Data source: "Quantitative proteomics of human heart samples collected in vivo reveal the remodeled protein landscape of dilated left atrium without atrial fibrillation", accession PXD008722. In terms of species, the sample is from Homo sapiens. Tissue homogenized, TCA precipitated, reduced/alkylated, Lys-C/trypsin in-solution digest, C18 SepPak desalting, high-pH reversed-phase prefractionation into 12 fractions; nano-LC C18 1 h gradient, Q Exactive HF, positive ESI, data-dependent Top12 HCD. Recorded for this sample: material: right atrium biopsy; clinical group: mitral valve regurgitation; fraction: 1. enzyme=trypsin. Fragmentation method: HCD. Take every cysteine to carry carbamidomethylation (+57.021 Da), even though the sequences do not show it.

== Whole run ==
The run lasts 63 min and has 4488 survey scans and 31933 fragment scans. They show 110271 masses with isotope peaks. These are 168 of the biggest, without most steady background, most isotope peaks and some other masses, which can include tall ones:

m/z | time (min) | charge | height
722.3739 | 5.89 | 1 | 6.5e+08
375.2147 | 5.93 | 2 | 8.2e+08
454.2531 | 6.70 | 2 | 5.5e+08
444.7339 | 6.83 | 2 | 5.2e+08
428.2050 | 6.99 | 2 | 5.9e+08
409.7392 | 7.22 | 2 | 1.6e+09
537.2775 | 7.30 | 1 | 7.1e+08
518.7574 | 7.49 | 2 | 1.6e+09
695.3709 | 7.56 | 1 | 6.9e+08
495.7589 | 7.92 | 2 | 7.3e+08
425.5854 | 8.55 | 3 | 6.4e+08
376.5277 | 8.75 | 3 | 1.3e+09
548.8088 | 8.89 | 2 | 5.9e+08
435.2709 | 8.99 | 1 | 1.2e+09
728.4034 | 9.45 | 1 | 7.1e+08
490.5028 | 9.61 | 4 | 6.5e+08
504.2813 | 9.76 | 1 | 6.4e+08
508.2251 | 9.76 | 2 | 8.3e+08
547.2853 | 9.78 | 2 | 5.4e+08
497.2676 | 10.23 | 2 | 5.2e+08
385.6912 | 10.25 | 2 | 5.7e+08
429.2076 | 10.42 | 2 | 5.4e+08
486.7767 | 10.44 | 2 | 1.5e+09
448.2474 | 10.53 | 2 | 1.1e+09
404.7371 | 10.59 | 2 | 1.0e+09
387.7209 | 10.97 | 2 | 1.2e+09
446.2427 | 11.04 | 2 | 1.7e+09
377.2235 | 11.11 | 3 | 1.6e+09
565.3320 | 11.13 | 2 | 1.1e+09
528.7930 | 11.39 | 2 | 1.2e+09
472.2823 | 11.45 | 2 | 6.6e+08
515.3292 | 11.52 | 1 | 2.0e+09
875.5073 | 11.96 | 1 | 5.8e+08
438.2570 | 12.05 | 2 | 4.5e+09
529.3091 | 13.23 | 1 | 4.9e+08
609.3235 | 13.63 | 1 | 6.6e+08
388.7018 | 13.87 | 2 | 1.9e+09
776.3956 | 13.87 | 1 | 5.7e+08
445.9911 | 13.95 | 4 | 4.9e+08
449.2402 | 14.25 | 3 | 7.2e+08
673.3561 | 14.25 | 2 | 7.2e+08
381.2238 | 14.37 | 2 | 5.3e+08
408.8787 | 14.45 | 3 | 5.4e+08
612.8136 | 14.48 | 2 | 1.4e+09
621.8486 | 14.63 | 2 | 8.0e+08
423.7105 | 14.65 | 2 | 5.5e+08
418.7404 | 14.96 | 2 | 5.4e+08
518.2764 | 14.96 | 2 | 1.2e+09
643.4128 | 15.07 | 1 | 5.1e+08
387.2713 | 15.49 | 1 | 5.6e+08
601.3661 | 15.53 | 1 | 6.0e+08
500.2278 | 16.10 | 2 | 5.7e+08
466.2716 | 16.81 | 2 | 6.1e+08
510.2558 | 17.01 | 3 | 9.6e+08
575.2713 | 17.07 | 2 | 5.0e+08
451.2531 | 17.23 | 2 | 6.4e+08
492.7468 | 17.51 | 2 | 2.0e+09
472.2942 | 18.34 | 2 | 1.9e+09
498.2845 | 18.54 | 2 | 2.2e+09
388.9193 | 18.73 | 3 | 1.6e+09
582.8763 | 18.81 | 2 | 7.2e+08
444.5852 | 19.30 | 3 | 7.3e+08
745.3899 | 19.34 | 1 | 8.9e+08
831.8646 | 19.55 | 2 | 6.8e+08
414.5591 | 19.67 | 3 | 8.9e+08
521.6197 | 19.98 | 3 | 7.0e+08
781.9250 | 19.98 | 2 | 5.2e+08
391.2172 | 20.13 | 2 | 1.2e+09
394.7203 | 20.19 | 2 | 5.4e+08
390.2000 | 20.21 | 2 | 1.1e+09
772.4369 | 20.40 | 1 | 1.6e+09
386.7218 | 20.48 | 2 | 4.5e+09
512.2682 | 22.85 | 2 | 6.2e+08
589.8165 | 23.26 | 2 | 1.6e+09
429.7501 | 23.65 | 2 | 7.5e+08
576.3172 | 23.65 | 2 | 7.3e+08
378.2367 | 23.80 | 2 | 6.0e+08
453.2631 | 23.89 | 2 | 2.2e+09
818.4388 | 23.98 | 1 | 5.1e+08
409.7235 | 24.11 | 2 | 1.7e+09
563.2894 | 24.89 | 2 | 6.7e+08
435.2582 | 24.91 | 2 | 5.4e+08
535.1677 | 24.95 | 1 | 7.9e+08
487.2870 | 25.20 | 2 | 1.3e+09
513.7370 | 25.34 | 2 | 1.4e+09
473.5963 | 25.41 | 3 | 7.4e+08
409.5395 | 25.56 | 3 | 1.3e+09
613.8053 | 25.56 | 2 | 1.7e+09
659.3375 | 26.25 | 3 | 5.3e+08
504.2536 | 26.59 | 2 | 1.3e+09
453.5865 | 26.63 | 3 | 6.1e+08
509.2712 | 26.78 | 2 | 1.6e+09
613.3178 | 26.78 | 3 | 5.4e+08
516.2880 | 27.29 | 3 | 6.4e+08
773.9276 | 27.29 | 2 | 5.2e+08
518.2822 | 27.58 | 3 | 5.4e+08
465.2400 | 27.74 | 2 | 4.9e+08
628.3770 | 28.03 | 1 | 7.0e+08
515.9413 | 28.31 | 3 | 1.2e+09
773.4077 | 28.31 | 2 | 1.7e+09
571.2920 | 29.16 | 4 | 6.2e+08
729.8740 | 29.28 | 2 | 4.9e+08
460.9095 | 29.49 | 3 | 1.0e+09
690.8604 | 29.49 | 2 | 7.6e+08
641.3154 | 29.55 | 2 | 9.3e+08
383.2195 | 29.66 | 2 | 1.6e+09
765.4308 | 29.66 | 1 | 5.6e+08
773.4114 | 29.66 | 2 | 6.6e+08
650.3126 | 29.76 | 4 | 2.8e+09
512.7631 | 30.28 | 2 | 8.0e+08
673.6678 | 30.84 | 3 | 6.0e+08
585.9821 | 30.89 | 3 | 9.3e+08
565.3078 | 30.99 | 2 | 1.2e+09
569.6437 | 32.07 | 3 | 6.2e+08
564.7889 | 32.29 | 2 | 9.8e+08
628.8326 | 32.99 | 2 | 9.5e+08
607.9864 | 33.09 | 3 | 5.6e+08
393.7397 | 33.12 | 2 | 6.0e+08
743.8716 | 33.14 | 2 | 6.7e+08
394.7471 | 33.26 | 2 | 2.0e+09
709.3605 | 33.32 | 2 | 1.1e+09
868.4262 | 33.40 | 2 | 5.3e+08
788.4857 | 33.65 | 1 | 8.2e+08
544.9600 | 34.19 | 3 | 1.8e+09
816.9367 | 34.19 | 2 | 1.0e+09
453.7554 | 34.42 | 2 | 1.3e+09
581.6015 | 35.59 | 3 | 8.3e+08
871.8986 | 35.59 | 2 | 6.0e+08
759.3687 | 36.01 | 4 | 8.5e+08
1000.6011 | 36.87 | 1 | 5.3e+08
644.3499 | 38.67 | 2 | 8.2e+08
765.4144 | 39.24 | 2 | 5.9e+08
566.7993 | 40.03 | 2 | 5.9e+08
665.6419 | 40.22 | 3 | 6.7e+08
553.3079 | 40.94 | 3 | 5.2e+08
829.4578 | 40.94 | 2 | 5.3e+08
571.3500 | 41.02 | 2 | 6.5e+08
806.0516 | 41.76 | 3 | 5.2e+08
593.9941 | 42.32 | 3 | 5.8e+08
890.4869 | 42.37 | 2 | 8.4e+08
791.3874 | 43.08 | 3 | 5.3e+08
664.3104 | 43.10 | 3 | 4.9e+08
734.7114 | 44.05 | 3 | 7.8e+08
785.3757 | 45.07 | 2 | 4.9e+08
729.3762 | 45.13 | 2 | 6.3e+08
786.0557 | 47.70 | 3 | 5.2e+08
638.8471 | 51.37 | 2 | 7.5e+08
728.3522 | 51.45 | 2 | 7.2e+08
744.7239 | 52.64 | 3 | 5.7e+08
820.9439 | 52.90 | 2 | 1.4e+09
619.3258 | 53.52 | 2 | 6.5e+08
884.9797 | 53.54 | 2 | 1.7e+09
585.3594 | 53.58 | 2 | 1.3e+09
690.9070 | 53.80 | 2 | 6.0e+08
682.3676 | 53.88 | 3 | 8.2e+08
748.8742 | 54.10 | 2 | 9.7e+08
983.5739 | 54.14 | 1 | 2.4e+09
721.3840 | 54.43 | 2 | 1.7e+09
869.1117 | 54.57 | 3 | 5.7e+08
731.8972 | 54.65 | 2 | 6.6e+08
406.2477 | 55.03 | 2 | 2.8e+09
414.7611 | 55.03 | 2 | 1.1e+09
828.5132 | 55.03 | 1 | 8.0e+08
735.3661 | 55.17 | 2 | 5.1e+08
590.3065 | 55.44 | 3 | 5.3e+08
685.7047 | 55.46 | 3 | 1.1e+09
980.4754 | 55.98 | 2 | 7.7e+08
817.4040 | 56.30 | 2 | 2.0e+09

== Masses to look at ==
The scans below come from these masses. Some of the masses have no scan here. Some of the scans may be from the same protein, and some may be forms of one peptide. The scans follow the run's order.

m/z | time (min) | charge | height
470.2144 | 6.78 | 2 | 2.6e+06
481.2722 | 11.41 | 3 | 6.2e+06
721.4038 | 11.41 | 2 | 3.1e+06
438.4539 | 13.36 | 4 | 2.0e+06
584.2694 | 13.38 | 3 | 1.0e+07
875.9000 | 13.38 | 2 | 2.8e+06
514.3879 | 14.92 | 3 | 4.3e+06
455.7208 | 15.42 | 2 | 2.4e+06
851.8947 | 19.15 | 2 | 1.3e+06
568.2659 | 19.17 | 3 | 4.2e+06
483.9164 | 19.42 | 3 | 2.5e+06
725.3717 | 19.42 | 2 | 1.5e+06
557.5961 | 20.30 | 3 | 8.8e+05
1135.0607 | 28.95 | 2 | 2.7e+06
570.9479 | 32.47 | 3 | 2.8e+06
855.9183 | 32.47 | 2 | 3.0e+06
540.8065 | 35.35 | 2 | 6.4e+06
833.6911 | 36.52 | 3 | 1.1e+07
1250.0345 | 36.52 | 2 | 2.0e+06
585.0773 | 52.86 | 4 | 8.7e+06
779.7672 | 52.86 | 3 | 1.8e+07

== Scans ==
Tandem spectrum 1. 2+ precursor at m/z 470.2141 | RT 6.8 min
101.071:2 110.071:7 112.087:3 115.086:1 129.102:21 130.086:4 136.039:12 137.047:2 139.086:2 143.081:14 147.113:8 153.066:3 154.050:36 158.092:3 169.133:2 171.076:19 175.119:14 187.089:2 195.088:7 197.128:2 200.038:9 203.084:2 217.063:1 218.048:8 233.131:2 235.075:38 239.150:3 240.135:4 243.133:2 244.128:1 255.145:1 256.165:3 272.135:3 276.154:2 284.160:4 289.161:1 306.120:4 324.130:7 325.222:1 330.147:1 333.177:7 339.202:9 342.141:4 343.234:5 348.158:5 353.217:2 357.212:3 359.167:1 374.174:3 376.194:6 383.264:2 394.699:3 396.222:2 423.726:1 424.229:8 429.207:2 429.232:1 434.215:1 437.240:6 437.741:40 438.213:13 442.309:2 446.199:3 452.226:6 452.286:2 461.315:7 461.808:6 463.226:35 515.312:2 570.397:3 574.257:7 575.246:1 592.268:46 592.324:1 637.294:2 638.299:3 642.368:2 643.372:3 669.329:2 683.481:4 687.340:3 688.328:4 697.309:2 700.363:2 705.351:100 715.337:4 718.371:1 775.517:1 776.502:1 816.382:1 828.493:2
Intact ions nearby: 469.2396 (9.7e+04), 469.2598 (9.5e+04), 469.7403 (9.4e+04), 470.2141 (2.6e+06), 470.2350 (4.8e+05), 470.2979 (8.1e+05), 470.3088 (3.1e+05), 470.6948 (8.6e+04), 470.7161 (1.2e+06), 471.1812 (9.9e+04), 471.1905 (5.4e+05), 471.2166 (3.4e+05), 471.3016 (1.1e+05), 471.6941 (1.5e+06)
Fragment annotation:
m/z 112.09: immonium R-NH3
m/z 158.09: y1-NH3
m/z 171.08: b2-CH4SO
m/z 175.12: y1
m/z 217.06: b2-H2O
m/z 235.08: b2
m/z 243.13: internal-LE
m/z 272.14: y2-NH3
m/z 284.16: b3-CH4SO
m/z 289.16: y2
m/z 330.15: b3-H2O
m/z 348.16: b3
m/z 359.17: y3-NH3
m/z 376.19: y3
m/z 438.21: precursor-CH4SO^2
m/z 446.20: y4-NH3
m/z 463.23: y4
m/z 574.26: y5-H2O
m/z 575.25: y5-NH3
m/z 592.27: y5
m/z 687.34: y6-H2O
m/z 688.33: y6-NH3
m/z 705.35: y6
Candidates, best first:
#1 SM(+15.99)LESSNR: very high

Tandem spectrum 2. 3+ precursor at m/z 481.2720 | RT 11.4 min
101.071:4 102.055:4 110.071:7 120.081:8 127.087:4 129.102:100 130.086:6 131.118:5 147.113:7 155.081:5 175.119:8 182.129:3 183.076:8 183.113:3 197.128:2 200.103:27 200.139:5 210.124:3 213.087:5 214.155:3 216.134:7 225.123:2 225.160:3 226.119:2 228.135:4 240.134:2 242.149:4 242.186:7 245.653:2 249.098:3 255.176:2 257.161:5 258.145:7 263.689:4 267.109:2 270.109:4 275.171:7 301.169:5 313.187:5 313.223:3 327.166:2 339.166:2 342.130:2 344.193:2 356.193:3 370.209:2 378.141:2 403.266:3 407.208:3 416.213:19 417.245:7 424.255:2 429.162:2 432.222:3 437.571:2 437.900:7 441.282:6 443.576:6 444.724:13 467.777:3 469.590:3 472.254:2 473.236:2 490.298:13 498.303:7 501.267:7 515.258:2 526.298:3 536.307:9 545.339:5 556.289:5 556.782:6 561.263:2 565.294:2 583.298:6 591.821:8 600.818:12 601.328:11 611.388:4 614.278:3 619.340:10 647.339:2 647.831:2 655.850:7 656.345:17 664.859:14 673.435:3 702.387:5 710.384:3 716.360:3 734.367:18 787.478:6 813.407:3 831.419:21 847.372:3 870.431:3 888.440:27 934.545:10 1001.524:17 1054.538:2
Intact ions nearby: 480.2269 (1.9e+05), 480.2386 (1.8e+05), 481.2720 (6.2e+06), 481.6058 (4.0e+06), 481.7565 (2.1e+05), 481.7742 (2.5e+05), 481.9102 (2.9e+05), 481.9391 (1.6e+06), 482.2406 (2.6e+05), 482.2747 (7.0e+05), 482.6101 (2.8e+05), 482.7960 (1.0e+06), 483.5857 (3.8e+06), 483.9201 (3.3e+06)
Fragment annotation:
m/z 101.07: immonium Q
m/z 102.06: immonium E
m/z 127.09: internal-GP-CO
m/z 129.10: y1-H2O
m/z 130.09: y1-NH3
m/z 147.11: y1
m/z 155.08: internal-GP
m/z 200.10: internal-AQ
m/z 200.14: internal-KA
m/z 213.09: internal-PD
m/z 214.16: internal-QL-CO
m/z 216.13: internal-SK
m/z 225.16: b2-NH3
m/z 242.15: internal-QL
m/z 242.19: b2
m/z 245.65: y4^2
m/z 257.16: y2-H2O
m/z 258.15: y2-NH3
m/z 270.11: internal-GPD
m/z 275.17: y2
m/z 301.17: y5-H2O^2
m/z 313.19: internal-AQL
m/z 313.22: b3
m/z 342.13: internal-PDE
m/z 344.19: internal-SKQ
m/z 370.21: internal-AQLG
m/z 403.27: y3
m/z 407.21: y7-H2O^2
m/z 416.21: y7^2
m/z 424.26: b4-NH3
m/z 429.16: internal-PDES
m/z 441.28: b4
m/z 443.58: y12^3
m/z 444.72: y8^2
m/z 473.24: internal-ESKQ
m/z 490.30: y4
m/z 501.27: y9^2
m/z 556.29: y10-H2O^2
m/z 556.78: y10-NH3^2
m/z 565.29: y10^2
m/z 600.82: y11^2
m/z 601.33: y5-H2O
m/z 611.39: b6
m/z 619.34: y5
m/z 655.85: y12-H2O^2
m/z 656.35: y12-NH3^2
m/z 664.86: y12^2
m/z 716.36: y6-H2O
m/z 734.37: y6
m/z 813.41: y7-H2O
m/z 831.42: y7
m/z 870.43: y8-H2O
m/z 888.44: y8
m/z 1001.52: y9
Candidates, best first:
#1 LKAQLGPDESKQK: very high

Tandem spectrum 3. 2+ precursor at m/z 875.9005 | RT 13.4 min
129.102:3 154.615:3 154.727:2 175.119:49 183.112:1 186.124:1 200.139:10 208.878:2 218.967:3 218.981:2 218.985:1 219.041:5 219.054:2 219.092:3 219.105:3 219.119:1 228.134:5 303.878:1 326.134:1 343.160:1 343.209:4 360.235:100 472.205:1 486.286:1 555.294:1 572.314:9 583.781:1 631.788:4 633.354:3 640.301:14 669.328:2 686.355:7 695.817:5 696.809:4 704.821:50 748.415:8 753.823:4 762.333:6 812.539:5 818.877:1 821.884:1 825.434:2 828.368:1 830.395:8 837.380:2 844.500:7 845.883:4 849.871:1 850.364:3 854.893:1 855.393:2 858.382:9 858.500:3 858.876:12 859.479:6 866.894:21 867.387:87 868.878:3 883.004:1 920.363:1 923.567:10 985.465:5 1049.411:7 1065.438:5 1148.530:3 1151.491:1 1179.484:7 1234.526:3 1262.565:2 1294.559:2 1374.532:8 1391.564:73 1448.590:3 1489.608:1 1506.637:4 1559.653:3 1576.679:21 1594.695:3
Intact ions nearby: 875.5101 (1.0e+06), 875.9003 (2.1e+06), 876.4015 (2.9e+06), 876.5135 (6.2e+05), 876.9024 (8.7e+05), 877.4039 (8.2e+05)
Fragment annotation:
m/z 175.12: y1
m/z 186.12: internal-GK
m/z 200.14: a2
m/z 228.13: b2
m/z 326.13: b3-NH3
m/z 343.16: b3
m/z 343.21: y3-NH3
m/z 360.24: y3
m/z 472.21: b4
m/z 572.31: y5
m/z 631.79: y10-NH3^2
m/z 640.30: y10^2
m/z 669.33: y6-NH3
m/z 686.36: y6
m/z 695.82: y11-H2O^2
m/z 704.82: y11^2
m/z 753.82: y12-NH3^2
m/z 762.33: y12^2
m/z 818.88: y13^2
m/z 825.43: y7-NH3
m/z 866.89: precursor-H2O^2
m/z 867.39: precursor-NH3^2
m/z 985.47: y8-NH3
m/z 1065.44: b8
m/z 1148.53: y9-NH3
m/z 1151.49: a9
m/z 1179.48: b9
m/z 1262.57: y10-NH3
m/z 1374.53: b11-NH3
m/z 1391.56: b11
m/z 1448.59: b12
m/z 1506.64: y12-NH3
m/z 1559.65: b13-NH3
m/z 1576.68: b13
Candidates, best first:
#1 NLDENYCRNPDGKR: very high

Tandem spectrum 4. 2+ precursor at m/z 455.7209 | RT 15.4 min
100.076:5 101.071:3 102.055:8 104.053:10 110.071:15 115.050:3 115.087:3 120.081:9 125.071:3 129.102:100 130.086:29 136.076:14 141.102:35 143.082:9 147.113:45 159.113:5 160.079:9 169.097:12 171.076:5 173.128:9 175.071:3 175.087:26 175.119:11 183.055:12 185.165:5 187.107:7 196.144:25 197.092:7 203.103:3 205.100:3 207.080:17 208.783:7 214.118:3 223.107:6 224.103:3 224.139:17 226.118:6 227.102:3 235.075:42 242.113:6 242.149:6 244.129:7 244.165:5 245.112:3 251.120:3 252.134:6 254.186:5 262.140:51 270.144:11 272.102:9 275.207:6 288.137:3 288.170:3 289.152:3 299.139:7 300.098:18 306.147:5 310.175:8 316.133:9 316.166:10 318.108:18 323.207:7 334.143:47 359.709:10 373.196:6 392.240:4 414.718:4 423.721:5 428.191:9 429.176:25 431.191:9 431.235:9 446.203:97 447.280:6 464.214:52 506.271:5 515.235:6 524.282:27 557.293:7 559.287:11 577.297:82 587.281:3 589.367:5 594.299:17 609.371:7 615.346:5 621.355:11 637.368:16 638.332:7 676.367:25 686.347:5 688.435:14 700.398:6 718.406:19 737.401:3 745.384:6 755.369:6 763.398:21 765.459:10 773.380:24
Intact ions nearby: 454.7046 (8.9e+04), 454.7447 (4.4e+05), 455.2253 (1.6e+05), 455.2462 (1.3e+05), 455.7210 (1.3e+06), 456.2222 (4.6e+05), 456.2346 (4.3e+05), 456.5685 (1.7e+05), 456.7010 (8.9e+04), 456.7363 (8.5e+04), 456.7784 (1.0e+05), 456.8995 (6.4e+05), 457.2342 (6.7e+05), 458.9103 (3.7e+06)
Fragment annotation:
m/z 104.05: immonium M
m/z 129.10: y1-H2O
m/z 130.09: y1-NH3
m/z 147.11: y1
m/z 159.11: internal-SV-CO
m/z 169.10: internal-SV-H2O
m/z 171.08: b2-CH4SO
m/z 187.11: internal-SV
m/z 207.08: a2
m/z 235.08: b2
m/z 244.13: y2-H2O
m/z 245.11: y2-NH3
m/z 262.14: y2
m/z 270.14: b3-CH4SO
m/z 288.17: internal-IW(+15.99)-CO
m/z 289.15: y4^2
m/z 306.15: a3
m/z 316.13: b3-H2O
m/z 316.17: internal-IW(+15.99)
m/z 318.11: internal-W(+15.99)D
m/z 334.14: b3
m/z 373.20: y6-H2O^2
m/z 423.72: precursor-CH4SO^2
m/z 431.19: internal-IW(+15.99)D
m/z 446.20: y3-H2O
m/z 464.21: y3
m/z 559.29: y4-H2O
m/z 577.30: y4
m/z 676.37: y5
m/z 745.38: y6-H2O
m/z 763.40: y6
Candidates, best first:
#1 M(+15.99)SVIW(+15.99)DK: high

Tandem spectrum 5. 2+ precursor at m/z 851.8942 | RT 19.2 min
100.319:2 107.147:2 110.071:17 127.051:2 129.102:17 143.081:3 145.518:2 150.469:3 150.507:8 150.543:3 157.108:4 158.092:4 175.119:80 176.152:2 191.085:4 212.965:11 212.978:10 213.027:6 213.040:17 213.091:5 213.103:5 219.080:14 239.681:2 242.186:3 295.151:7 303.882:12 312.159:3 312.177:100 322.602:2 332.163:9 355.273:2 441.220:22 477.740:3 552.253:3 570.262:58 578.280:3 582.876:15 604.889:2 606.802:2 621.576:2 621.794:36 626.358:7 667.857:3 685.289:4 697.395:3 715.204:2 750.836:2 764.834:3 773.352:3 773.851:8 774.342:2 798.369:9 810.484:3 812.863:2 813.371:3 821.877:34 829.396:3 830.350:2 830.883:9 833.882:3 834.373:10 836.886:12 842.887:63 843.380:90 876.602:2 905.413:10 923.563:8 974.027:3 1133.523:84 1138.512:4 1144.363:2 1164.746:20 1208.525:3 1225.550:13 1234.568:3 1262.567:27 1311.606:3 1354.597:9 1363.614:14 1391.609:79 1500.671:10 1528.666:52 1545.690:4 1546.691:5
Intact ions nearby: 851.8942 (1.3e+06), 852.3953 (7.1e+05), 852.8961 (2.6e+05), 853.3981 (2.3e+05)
Fragment annotation:
m/z 110.07: immonium H
m/z 157.11: y1-H2O
m/z 158.09: y1-NH3
m/z 175.12: y1
m/z 191.09: a2
m/z 219.08: b2
m/z 295.15: y2-NH3
m/z 312.18: y2
m/z 332.16: b3
m/z 441.22: y3
m/z 477.74: y7^2
m/z 552.25: y4-H2O
m/z 570.26: y4
m/z 578.28: y9^2
m/z 621.79: y10^2
m/z 685.29: y5
m/z 764.83: b13^2
m/z 798.37: y6
m/z 842.89: precursor-H2O^2
m/z 843.38: precursor-NH3^2
m/z 905.41: b8
m/z 1133.52: b10
m/z 1138.51: y9-NH3
m/z 1225.55: y10-NH3
m/z 1234.57: a11
m/z 1262.57: b11
m/z 1354.60: y11-NH3
m/z 1363.61: a12
m/z 1391.61: b12
m/z 1500.67: a13
m/z 1528.67: b13
Candidates, best first:
#1 SMLESSNRLDEEHR: very high

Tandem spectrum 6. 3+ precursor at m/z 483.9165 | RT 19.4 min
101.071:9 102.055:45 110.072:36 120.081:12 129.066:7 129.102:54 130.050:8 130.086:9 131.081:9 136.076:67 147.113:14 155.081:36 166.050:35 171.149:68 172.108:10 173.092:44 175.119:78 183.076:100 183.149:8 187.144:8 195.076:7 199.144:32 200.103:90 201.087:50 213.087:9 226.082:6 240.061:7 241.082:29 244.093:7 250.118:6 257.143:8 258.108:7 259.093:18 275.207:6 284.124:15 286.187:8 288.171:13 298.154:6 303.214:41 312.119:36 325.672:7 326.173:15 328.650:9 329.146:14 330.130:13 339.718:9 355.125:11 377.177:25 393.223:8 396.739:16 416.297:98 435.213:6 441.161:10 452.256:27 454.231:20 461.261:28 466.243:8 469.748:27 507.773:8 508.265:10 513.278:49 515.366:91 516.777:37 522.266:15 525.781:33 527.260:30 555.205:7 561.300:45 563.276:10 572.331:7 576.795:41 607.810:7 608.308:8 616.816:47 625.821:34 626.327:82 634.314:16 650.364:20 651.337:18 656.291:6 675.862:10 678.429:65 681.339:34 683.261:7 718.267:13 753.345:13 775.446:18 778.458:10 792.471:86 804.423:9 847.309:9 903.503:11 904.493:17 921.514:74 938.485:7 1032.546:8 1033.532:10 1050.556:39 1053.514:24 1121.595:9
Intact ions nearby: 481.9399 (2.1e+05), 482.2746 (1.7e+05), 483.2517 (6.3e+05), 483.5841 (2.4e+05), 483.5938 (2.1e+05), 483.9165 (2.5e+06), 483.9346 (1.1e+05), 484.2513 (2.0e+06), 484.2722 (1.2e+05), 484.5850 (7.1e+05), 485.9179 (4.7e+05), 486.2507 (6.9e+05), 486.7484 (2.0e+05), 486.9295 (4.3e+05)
Fragment annotation:
m/z 101.07: immonium Q
m/z 102.06: immonium E
m/z 136.08: immonium Y
m/z 172.11: a2
m/z 173.09: internal-EA-CO
m/z 175.12: y1
m/z 183.08: b2-NH3
m/z 200.10: b2
m/z 201.09: internal-EA
m/z 226.08: internal-EN-H2O
m/z 241.08: internal-EE-H2O
m/z 244.09: internal-EN
m/z 258.11: internal-QE
m/z 259.09: internal-EE
m/z 286.19: y2-NH3
m/z 303.21: y2
m/z 312.12: b3-NH3
m/z 329.15: b3
m/z 330.13: internal-EAE
m/z 339.72: y5^2
m/z 396.74: y6^2
m/z 416.30: y3
m/z 452.26: y7-H2O^2
m/z 461.26: y7^2
m/z 515.37: y4
m/z 516.78: y8-H2O^2
m/z 525.78: y8^2
m/z 561.30: y9^2
m/z 616.82: y10-H2O^2
m/z 625.82: y10^2
m/z 678.43: y5
m/z 681.34: y11-NH3^2
m/z 775.45: y6-NH3
m/z 792.47: y6
m/z 903.50: y7-H2O
m/z 904.49: y7-NH3
m/z 921.51: y7
m/z 1032.55: y8-H2O
m/z 1033.53: y8-NH3
m/z 1050.56: y8
m/z 1121.60: y9
Candidates, best first:
#1 AQEAEENYVIKR: very high
Likely also present: VVVVDCKKEAFR, 3+, precursor 483.93. Ions: b2 199.14, y3 393.22, y4 522.27, y5 650.36, y6 778.46, y7 938.49, y8 1053.51

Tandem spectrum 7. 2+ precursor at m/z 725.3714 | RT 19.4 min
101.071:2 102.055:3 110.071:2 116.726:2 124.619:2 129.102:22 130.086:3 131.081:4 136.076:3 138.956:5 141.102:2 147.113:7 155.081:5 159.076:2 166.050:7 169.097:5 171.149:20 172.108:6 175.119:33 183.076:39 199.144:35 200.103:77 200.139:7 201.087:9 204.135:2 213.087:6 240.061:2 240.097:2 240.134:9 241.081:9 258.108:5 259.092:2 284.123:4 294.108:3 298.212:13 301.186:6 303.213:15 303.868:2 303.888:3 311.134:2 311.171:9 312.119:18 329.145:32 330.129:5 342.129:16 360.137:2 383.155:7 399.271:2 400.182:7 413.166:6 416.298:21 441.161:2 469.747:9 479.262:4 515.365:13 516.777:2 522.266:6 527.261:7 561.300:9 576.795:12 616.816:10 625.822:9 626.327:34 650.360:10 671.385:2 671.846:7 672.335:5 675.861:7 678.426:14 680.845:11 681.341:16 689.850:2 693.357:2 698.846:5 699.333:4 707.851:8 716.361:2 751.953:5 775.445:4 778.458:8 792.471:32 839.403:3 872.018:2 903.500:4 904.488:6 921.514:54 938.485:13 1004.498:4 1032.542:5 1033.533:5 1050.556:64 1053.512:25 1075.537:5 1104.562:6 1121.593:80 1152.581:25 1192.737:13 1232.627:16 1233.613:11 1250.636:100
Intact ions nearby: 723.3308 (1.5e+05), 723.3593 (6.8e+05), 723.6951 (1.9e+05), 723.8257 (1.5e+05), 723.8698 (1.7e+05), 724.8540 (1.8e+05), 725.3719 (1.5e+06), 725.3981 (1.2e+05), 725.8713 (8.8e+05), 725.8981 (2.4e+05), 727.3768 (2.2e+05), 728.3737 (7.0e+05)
Same neutral mass as scan 6, in a different charge state and at about the same time. The peaks in common include scan 6's y4, y5, y6, y7, y8, y9, y9^2 and y10^2.
Fragment annotation:
m/z 101.07: immonium Q
m/z 102.06: immonium E
m/z 136.08: immonium Y
m/z 172.11: a2
m/z 175.12: y1
m/z 183.08: b2-NH3
m/z 200.10: b2
m/z 201.09: internal-EA
m/z 240.10: internal-QE-H2O
m/z 241.08: internal-EE-H2O
m/z 258.11: internal-QE
m/z 259.09: internal-EE
m/z 303.21: y2
m/z 311.13: b3-H2O
m/z 312.12: b3-NH3
m/z 329.15: b3
m/z 330.13: internal-EAE
m/z 383.16: b4-NH3
m/z 399.27: y3-NH3
m/z 400.18: b4
m/z 416.30: y3
m/z 515.37: y4
m/z 516.78: y8-H2O^2
m/z 561.30: y9^2
m/z 616.82: y10-H2O^2
m/z 625.82: y10^2
m/z 678.43: y5
m/z 680.85: y11-H2O^2
m/z 681.34: y11-NH3^2
m/z 689.85: y11^2
m/z 716.36: precursor-H2O^2
m/z 775.45: y6-NH3
m/z 792.47: y6
m/z 903.50: y7-H2O
m/z 904.49: y7-NH3
m/z 921.51: y7
m/z 1032.54: y8-H2O
m/z 1033.53: y8-NH3
m/z 1050.56: y8
m/z 1104.56: y9-NH3
m/z 1121.59: y9
m/z 1232.63: y10-H2O
m/z 1233.61: y10-NH3
m/z 1250.64: y10
Candidates, best first:
#1 AQEAEENYVIKR: very high
Likely also present: VVVVDCKKEAFR, 2+, precursor 725.40. Ions: b2 199.14, b3 298.21, y4 522.27, y5 650.36, b6 672.34, y6 778.46, y7 938.49, y8 1053.51, y9 1152.58

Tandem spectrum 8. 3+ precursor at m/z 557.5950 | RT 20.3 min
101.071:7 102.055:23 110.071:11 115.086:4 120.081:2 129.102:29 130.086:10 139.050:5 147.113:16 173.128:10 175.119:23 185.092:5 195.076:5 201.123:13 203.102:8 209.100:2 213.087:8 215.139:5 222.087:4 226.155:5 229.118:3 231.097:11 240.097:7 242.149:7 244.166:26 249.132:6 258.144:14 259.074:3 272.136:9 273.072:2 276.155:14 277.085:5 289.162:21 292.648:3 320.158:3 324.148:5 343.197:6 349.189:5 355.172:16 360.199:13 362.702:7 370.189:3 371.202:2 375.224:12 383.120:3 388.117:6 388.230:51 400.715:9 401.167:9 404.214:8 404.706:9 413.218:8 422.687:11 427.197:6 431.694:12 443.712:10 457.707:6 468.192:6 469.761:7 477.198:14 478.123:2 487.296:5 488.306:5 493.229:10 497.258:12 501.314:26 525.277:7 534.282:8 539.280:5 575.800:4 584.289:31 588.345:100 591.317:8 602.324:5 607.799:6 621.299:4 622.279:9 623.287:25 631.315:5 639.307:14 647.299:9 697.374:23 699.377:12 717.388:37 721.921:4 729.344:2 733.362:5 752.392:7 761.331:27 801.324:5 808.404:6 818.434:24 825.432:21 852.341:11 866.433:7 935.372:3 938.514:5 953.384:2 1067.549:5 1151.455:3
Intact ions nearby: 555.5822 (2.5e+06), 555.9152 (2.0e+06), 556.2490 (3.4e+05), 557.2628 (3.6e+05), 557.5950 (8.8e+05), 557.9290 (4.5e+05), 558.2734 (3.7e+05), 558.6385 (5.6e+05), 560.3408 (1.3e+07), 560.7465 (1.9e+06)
Fragment annotation: -
Candidates, best first: unknown

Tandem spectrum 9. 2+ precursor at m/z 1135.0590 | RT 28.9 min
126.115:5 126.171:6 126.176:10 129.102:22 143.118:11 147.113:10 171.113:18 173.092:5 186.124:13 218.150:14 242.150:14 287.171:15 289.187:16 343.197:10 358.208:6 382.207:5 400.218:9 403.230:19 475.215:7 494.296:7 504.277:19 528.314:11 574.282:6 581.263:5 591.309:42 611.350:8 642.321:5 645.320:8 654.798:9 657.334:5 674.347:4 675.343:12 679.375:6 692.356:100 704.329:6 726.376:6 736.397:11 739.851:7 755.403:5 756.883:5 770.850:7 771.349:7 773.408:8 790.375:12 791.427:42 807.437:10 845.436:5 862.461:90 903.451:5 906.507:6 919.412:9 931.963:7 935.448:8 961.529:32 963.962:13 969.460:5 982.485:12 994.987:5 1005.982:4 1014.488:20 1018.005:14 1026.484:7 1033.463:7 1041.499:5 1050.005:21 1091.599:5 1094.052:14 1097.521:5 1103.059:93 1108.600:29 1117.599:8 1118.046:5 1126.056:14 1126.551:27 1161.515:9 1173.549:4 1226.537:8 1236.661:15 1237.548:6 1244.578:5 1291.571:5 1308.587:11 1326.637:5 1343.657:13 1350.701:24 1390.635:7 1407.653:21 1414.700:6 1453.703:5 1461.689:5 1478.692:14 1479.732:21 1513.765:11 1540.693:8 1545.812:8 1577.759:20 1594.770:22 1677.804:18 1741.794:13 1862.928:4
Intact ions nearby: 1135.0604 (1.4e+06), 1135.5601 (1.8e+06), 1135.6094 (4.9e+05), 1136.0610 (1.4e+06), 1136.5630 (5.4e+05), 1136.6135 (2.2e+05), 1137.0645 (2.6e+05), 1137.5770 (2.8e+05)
Fragment annotation:
m/z 129.10: y1-H2O
m/z 143.12: a2
m/z 147.11: y1
m/z 171.11: b2
m/z 173.09: internal-AT
m/z 186.12: internal-GK
m/z 218.15: y2
m/z 242.15: b3
m/z 287.17: internal-TGK
m/z 289.19: y3
m/z 343.20: b4
m/z 358.21: internal-ATGK
m/z 382.21: b5-H2O
m/z 400.22: b5
m/z 403.23: y4
m/z 504.28: y5
m/z 528.31: b6
m/z 574.28: y6-NH3
m/z 581.26: b11^2
m/z 591.31: y6
m/z 611.35: b7-CH4SO
m/z 654.80: b12^2
m/z 657.33: b7-H2O
m/z 674.35: y7-H2O
m/z 675.34: b7
m/z 692.36: y7
m/z 704.33: b13^2
m/z 726.38: b8-CH4SO
m/z 739.85: b14^2
m/z 773.41: y8-H2O
m/z 790.38: b8
m/z 791.43: y8
m/z 845.44: y9-NH3
m/z 862.46: y9
m/z 903.45: y17-CH4SO^2
m/z 919.41: b9
m/z 931.96: y18-CH4SO^2
m/z 935.45: y17^2
m/z 961.53: y10
m/z 963.96: y18^2
m/z 969.46: b10-CH4SO
m/z 982.49: y19-CH4SO^2
m/z 1005.98: y19-NH3^2
m/z 1014.49: y19^2
m/z 1018.01: y20-CH4SO^2
m/z 1026.48: b20^2
m/z 1033.46: b10
m/z 1041.50: y20-NH3^2
m/z 1050.01: y20^2
m/z 1097.52: b11-CH4SO
m/z 1103.06: precursor-CH4SO^2
m/z 1108.60: y11
m/z 1126.06: precursor-H2O^2
m/z 1126.55: precursor-NH3^2
m/z 1161.52: b11
m/z 1236.66: y12
m/z 1291.57: b12-NH3
m/z 1308.59: b12
m/z 1343.66: b13-CH4SO
m/z 1350.70: y13
m/z 1390.64: b13-NH3
m/z 1407.65: b13
m/z 1414.70: b14-CH4SO
m/z 1478.69: b14
m/z 1479.73: y14
m/z 1513.77: b15-CH4SO
m/z 1577.76: b15
m/z 1594.77: y15
m/z 1677.80: y16-CH4SO
m/z 1741.79: y16
m/z 1862.93: y18-CH4SO
Candidates, best first:
#1 AVATGKM(+15.99)DENQFVAVTSTNAAK: very high

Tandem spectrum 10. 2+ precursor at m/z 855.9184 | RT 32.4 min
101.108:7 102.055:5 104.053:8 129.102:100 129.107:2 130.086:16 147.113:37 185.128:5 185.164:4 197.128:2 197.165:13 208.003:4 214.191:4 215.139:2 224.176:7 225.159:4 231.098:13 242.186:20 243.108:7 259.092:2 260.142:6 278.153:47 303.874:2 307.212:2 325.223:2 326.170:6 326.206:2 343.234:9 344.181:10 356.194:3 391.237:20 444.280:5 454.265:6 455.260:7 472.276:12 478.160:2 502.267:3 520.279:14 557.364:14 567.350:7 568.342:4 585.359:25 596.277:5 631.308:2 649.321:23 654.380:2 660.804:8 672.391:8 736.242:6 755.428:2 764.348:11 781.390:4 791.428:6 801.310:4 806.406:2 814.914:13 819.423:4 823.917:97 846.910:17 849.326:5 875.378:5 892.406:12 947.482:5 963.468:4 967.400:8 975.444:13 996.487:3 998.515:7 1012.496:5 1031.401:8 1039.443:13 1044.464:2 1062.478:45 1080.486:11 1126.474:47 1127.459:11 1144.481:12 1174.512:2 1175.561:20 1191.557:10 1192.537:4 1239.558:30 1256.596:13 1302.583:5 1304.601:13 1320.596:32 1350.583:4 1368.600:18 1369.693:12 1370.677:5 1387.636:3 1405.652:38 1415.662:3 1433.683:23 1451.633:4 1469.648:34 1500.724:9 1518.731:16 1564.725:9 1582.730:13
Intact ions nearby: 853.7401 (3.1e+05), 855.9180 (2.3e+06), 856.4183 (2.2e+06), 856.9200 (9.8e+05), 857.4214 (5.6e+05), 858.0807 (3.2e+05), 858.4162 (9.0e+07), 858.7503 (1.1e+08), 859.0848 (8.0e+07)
Fragment annotation:
m/z 101.11: a1
m/z 102.06: immonium E
m/z 104.05: immonium M
m/z 129.10: y1-H2O
m/z 130.09: y1-NH3
m/z 147.11: y1
m/z 197.13: internal-LT-H2O
m/z 214.19: a2
m/z 215.14: internal-LT
m/z 224.18: b2-H2O
m/z 225.16: b2-NH3
m/z 231.10: internal-TE
m/z 242.19: b2
m/z 259.09: internal-EE
m/z 260.14: y2-H2O
m/z 278.15: y2
m/z 325.22: b3-H2O
m/z 326.17: internal-LTE-H2O
m/z 326.21: b3-NH3
m/z 343.23: b3
m/z 344.18: internal-LTE
m/z 391.24: y3
m/z 444.28: a4
m/z 454.27: b4-H2O
m/z 472.28: b4
m/z 478.16: internal-SM(+15.99)QD
m/z 502.27: y4-H2O
m/z 520.28: y4
m/z 557.36: a5
m/z 567.35: b5-H2O
m/z 585.36: b5
m/z 596.28: b10^2
m/z 631.31: y5-H2O
m/z 649.32: y5
m/z 654.38: b6-H2O
m/z 660.80: b11^2
m/z 672.39: b6
m/z 755.43: b7-CH4SO
m/z 764.35: y6
m/z 791.43: a7
m/z 819.42: b7
m/z 823.92: precursor-CH4SO^2
m/z 846.91: precursor-H2O^2
m/z 875.38: y7-NH3
m/z 892.41: y7
m/z 947.48: b8
m/z 975.44: y8-CH4SO
m/z 998.52: b9-CH4SO
m/z 1039.44: y8
m/z 1062.48: y9-CH4SO
m/z 1126.47: y9
m/z 1175.56: y10-CH4SO
m/z 1191.56: b10
m/z 1239.56: y10
m/z 1256.60: b11-CH4SO
m/z 1302.58: b11-H2O
m/z 1304.60: y11-CH4SO
m/z 1320.60: b11
m/z 1350.58: y11-H2O
m/z 1368.60: y11
m/z 1405.65: y12-CH4SO
m/z 1415.66: b12-H2O
m/z 1433.68: b12
m/z 1451.63: y12-H2O
m/z 1469.65: y12
m/z 1500.72: b13-CH4SO
m/z 1518.73: y13-CH4SO
m/z 1564.73: b13
m/z 1582.73: y13
Candidates, best first:
#1 KLTELSM(+15.99)QDEELMK: very high

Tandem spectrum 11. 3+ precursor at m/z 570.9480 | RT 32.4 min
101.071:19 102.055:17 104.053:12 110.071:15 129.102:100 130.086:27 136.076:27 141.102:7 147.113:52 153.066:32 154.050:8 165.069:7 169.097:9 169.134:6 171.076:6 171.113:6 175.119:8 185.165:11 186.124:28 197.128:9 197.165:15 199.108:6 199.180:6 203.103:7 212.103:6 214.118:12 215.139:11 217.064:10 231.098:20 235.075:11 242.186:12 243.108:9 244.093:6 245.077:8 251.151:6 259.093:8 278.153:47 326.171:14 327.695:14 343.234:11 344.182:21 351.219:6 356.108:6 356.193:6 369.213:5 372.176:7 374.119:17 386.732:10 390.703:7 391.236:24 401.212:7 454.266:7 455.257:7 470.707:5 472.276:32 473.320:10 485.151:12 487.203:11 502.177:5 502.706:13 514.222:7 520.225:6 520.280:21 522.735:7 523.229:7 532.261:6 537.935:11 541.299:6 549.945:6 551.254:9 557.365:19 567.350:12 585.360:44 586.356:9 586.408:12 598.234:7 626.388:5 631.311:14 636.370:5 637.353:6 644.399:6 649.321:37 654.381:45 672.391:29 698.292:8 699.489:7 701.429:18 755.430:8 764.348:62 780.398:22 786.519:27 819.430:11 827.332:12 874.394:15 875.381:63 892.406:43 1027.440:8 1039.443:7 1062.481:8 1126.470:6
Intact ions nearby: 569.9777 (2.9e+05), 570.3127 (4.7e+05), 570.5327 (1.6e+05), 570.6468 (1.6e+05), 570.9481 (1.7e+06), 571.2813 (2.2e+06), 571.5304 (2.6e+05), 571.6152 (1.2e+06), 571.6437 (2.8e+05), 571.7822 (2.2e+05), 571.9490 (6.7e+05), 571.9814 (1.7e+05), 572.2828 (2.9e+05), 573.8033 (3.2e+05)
Same neutral mass as scan 10, in a different charge state and at about the same time. Shared peaks include that scan's y2, y3, y4, y5, y6, y7, y8 and y9.
Fragment annotation:
m/z 101.07: immonium Q
m/z 102.06: immonium E
m/z 104.05: immonium M
m/z 129.10: y1-H2O
m/z 130.09: y1-NH3
m/z 147.11: y1
m/z 197.13: internal-LT-H2O
m/z 203.10: internal-TE-CO
m/z 215.14: internal-LT
m/z 217.06: internal-SM(+15.99)-H2O
m/z 231.10: internal-TE
m/z 235.08: internal-SM(+15.99)
m/z 242.19: b2
m/z 244.09: internal-QD
m/z 245.08: internal-DE
m/z 259.09: internal-EE
m/z 278.15: y2
m/z 326.17: internal-LTE-H2O
m/z 327.70: b6-H2O^2
m/z 343.23: b3
m/z 344.18: internal-LTE
m/z 356.11: internal-DEE-H2O
m/z 372.18: internal-EEL
m/z 374.12: internal-DEE
m/z 391.24: y3
m/z 401.21: b7-H2O^2
m/z 454.27: b4-H2O
m/z 472.28: b4
m/z 487.20: internal-DEEL
m/z 502.18: internal-QDEE
m/z 520.23: y8^2
m/z 520.28: y4
m/z 557.37: a5
m/z 567.35: b5-H2O
m/z 585.36: b5
m/z 631.31: y5-H2O
m/z 644.40: a6
m/z 649.32: y5
m/z 654.38: b6-H2O
m/z 672.39: b6
m/z 755.43: b7-CH4SO
m/z 764.35: y6
m/z 819.43: b7
m/z 874.39: y7-H2O
m/z 875.38: y7-NH3
m/z 892.41: y7
m/z 1039.44: y8
m/z 1062.48: y9-CH4SO
m/z 1126.47: y9
Candidates, best first:
#1 KLTELSM(+15.99)QDEELMK: very high

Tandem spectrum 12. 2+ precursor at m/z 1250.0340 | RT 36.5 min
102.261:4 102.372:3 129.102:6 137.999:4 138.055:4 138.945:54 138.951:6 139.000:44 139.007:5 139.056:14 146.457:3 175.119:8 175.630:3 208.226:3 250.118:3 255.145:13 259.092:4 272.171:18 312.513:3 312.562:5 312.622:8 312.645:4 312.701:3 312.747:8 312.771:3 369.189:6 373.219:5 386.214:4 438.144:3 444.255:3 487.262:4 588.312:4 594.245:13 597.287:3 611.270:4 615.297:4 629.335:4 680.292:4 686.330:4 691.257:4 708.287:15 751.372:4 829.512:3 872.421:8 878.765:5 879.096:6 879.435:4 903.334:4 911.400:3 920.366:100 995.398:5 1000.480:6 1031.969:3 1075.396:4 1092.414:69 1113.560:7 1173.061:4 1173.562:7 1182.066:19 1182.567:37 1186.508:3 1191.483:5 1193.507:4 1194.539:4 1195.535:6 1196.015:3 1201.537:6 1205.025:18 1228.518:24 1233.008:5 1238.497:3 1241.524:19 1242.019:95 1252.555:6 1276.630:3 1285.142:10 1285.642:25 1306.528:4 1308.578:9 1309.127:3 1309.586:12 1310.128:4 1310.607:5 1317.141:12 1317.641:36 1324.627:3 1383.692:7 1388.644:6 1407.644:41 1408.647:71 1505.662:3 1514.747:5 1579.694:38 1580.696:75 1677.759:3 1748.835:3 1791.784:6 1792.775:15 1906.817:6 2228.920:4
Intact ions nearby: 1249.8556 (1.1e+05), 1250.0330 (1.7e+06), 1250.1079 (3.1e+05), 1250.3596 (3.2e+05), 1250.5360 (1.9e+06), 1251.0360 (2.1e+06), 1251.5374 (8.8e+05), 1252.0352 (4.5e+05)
Fragment annotation:
m/z 175.12: y1
m/z 250.12: a2
m/z 255.15: y2-NH3
m/z 272.17: y2
m/z 369.19: y3-NH3
m/z 386.21: y3
m/z 438.14: b3
m/z 487.26: y4
m/z 588.31: y5
m/z 594.25: b4
m/z 680.29: a5
m/z 691.26: b5-NH3
m/z 708.29: b5
m/z 751.37: y6
m/z 903.33: b7-NH3
m/z 911.40: y7
m/z 920.37: b7
m/z 1075.40: b9-NH3
m/z 1092.41: b9
m/z 1191.48: b10
m/z 1194.54: y9
m/z 1195.54: y9 iso1
m/z 1241.52: precursor-NH3^2
m/z 1308.58: y11
m/z 1309.59: y11 iso1
m/z 1407.64: y12
m/z 1408.65: y12 iso1
m/z 1579.69: y14
m/z 1791.78: y16
Candidates, best first:
#1 NYCRNPDGDVGGPWCYTTNPR: very high

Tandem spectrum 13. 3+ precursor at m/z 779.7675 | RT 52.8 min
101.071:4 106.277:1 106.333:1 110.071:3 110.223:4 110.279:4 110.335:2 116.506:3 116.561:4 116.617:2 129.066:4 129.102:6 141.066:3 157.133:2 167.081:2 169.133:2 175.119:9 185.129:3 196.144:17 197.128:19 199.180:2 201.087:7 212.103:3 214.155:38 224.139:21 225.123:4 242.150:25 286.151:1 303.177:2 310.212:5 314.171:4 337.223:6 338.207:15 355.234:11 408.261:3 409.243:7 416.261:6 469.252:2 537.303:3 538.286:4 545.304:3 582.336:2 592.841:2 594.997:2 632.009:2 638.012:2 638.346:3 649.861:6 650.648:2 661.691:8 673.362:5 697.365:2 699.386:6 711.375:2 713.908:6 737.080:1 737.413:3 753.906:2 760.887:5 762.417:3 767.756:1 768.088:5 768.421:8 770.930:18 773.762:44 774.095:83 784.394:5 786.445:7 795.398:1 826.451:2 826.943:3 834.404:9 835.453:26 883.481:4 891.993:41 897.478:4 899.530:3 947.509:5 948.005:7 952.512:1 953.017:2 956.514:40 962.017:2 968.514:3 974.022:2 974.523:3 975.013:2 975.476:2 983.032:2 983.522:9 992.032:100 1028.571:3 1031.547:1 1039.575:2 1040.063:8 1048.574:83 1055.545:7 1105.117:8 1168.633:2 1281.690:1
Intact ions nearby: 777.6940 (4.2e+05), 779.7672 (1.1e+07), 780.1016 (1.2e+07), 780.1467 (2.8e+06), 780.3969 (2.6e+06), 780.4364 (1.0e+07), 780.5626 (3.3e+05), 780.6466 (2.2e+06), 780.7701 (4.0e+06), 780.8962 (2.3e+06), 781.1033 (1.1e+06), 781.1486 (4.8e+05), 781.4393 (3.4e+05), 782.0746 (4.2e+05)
Fragment annotation:
m/z 101.07: a1
m/z 157.13: internal-IA-CO
m/z 175.12: y1
m/z 185.13: internal-IA
m/z 201.09: internal-AE
m/z 214.16: a2
m/z 224.14: b2-H2O
m/z 225.12: b2-NH3
m/z 242.15: b2
m/z 286.15: y2-NH3
m/z 303.18: y2
m/z 314.17: internal-IAE
m/z 337.22: b3-H2O
m/z 338.21: b3-NH3
m/z 355.23: b3
m/z 408.26: b4-H2O
m/z 409.24: b4-NH3
m/z 416.26: y3
m/z 537.30: b5-H2O
m/z 538.29: b5-NH3
m/z 545.30: y4
m/z 592.84: y9^2
m/z 649.86: y10^2
m/z 661.69: y16^3
m/z 673.36: y5
m/z 699.39: y17^3
m/z 711.38: b12-NH3^2
m/z 713.91: y11^2
m/z 737.08: y18^3
m/z 737.41: y18^3 iso1
m/z 762.42: y12-NH3^2
m/z 770.93: y12^2
m/z 773.76: precursor-H2O^3
m/z 774.10: precursor-NH3^3
m/z 786.45: y6
m/z 826.45: y13-H2O^2
m/z 826.94: y13-NH3^2
m/z 835.45: y13^2
m/z 883.48: y14-NH3^2
m/z 891.99: y14^2
m/z 899.53: y7
m/z 947.51: y15-H2O^2
m/z 948.01: y15-NH3^2
m/z 952.51: b16-H2O^2
m/z 953.02: b16-H2O^2 iso1
m/z 956.51: y15^2
m/z 983.03: y16-H2O^2
m/z 983.52: y16-NH3^2
m/z 992.03: y16^2
m/z 1028.57: y8
m/z 1039.58: b9
m/z 1040.06: y17-NH3^2
m/z 1048.57: y17^2
m/z 1105.12: y18^2
m/z 1281.69: y10-NH3
Candidates, best first:
#1 QLIAELENKNREILQEIQR: very high

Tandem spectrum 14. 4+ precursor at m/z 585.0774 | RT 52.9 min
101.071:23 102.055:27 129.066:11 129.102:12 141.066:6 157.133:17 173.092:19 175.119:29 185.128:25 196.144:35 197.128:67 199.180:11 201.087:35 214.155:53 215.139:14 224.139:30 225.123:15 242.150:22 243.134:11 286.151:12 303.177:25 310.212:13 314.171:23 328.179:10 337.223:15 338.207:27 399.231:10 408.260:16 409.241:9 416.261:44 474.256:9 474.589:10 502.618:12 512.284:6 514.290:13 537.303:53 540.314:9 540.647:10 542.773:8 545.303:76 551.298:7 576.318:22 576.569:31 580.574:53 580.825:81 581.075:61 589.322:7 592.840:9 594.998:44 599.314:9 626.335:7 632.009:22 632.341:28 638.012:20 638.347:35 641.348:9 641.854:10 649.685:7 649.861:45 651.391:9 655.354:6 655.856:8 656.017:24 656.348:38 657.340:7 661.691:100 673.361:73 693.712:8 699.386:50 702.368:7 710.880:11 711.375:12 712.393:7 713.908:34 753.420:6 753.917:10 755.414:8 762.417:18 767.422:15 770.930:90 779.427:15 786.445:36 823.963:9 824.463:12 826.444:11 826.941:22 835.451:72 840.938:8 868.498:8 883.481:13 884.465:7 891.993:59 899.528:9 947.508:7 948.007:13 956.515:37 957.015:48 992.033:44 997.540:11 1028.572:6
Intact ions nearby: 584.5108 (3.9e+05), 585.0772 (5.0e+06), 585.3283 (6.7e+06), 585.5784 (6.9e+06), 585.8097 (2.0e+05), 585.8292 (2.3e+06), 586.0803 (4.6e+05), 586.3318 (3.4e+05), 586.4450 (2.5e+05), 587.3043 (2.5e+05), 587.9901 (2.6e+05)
The same neutral mass as scan 13, in a different charge state and at about the same time. Shared peaks include scan 13's y11^2, y12^2, y13^2, y14^2, y15^2, y16^2, y16^3 and y17^3.
Fragment annotation:
m/z 101.07: a1
m/z 102.06: immonium E
m/z 157.13: internal-IA-CO
m/z 173.09: internal-AE-CO
m/z 175.12: y1
m/z 185.13: internal-IA
m/z 201.09: internal-AE
m/z 214.16: a2
m/z 215.14: internal-EL-CO
m/z 224.14: b2-H2O
m/z 225.12: b2-NH3
m/z 242.15: b2
m/z 243.13: internal-EL
m/z 286.15: y2-NH3
m/z 303.18: y2
m/z 314.17: internal-IAE
m/z 328.18: y5-H2O^2
m/z 337.22: b3-H2O
m/z 338.21: b3-NH3
m/z 399.23: y3-NH3
m/z 408.26: b4-H2O
m/z 409.24: b4-NH3
m/z 416.26: y3
m/z 514.29: y12^3
m/z 537.30: b5-H2O
m/z 545.30: y4
m/z 580.57: precursor-H2O^4
m/z 580.83: precursor-NH3^4
m/z 581.08: precursor-NH3^4 iso1
m/z 592.84: y9^2
m/z 595.00: y14^3
m/z 638.01: y15^3
m/z 638.35: y15^3 iso1
m/z 641.35: b16^3
m/z 649.86: y10^2
m/z 661.69: y16^3
m/z 673.36: y5
m/z 699.39: y17^3
m/z 710.88: b12-H2O^2
m/z 711.38: b12-NH3^2
m/z 713.91: y11^2
m/z 762.42: y12-NH3^2
m/z 767.42: b13-H2O^2
m/z 770.93: y12^2
m/z 779.43: b7-H2O
m/z 786.45: y6
m/z 823.96: b14-H2O^2
m/z 824.46: b14-NH3^2
m/z 826.44: y13-H2O^2
m/z 826.94: y13-NH3^2
m/z 835.45: y13^2
m/z 883.48: y14-NH3^2
m/z 891.99: y14^2
m/z 899.53: y7
m/z 947.51: y15-H2O^2
m/z 948.01: y15-NH3^2
m/z 956.52: y15^2
m/z 957.02: y15^2 iso1
m/z 992.03: y16^2
m/z 1028.57: y8
Candidates, best first:
#1 QLIAELENKNREILQEIQR: very high

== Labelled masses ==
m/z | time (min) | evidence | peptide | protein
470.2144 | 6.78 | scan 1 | SM(+15.99)LESSNR | a variant or close relative of DTNA
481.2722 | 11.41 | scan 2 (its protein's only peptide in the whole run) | LKAQLGPDESKQK | HARS1 (rests on one peptide)
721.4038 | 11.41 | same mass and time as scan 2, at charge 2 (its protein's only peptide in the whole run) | LKAQLGPDESKQK | HARS1 (rests on one peptide)
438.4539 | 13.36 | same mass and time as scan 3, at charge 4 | NLDENYCRNPDGKR | PLG
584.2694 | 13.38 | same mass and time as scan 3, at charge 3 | NLDENYCRNPDGKR | PLG
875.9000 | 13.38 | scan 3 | NLDENYCRNPDGKR | PLG
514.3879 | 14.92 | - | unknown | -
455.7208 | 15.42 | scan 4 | M(+15.99)SVIW(+15.99)DK | DPYSL3 (or a close relative)
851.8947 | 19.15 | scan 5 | SMLESSNRLDEEHR | a variant or close relative of DTNA
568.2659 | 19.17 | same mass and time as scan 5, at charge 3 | SMLESSNRLDEEHR | a variant or close relative of DTNA
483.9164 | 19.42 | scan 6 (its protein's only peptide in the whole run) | AQEAEENYVIKR | EVI5L (rests on one peptide)
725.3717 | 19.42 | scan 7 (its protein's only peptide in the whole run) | AQEAEENYVIKR | EVI5L (rests on one peptide)
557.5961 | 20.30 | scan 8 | unknown | -
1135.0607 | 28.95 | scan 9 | AVATGKM(+15.99)DENQFVAVTSTNAAK | DPYSL3 (or a close relative)
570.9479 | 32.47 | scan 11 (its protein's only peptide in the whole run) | KLTELSM(+15.99)QDEELMK | TIMM10 (rests on one peptide)
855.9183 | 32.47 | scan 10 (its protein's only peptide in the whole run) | KLTELSM(+15.99)QDEELMK | TIMM10 (rests on one peptide)
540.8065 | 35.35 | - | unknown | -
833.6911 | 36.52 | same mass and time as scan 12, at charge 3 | NYCRNPDGDVGGPWCYTTNPR | PLG
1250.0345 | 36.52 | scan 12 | NYCRNPDGDVGGPWCYTTNPR | PLG
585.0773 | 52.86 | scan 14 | QLIAELENKNREILQEIQR | DTNA (or a close relative)
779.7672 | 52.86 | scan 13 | QLIAELENKNREILQEIQR | DTNA (or a close relative)

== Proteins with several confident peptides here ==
- Scans 1, 5, 13 and 14: 3 peptides of Dystrobrevin alpha (DTNA, Q9Y4J8) or of its close relatives.
- Scans 3 and 12: 2 peptides of Plasminogen (PLG, P00747). These scans cover residues 318-331 and 529-549 of its 810 residues.
- Scans 4 and 9: 2 peptides of Dihydropyrimidinase-related protein 3 (DPYSL3, Q14195). These scans cover residues 362-390 of its 570 residues. Each could also come from a close relative.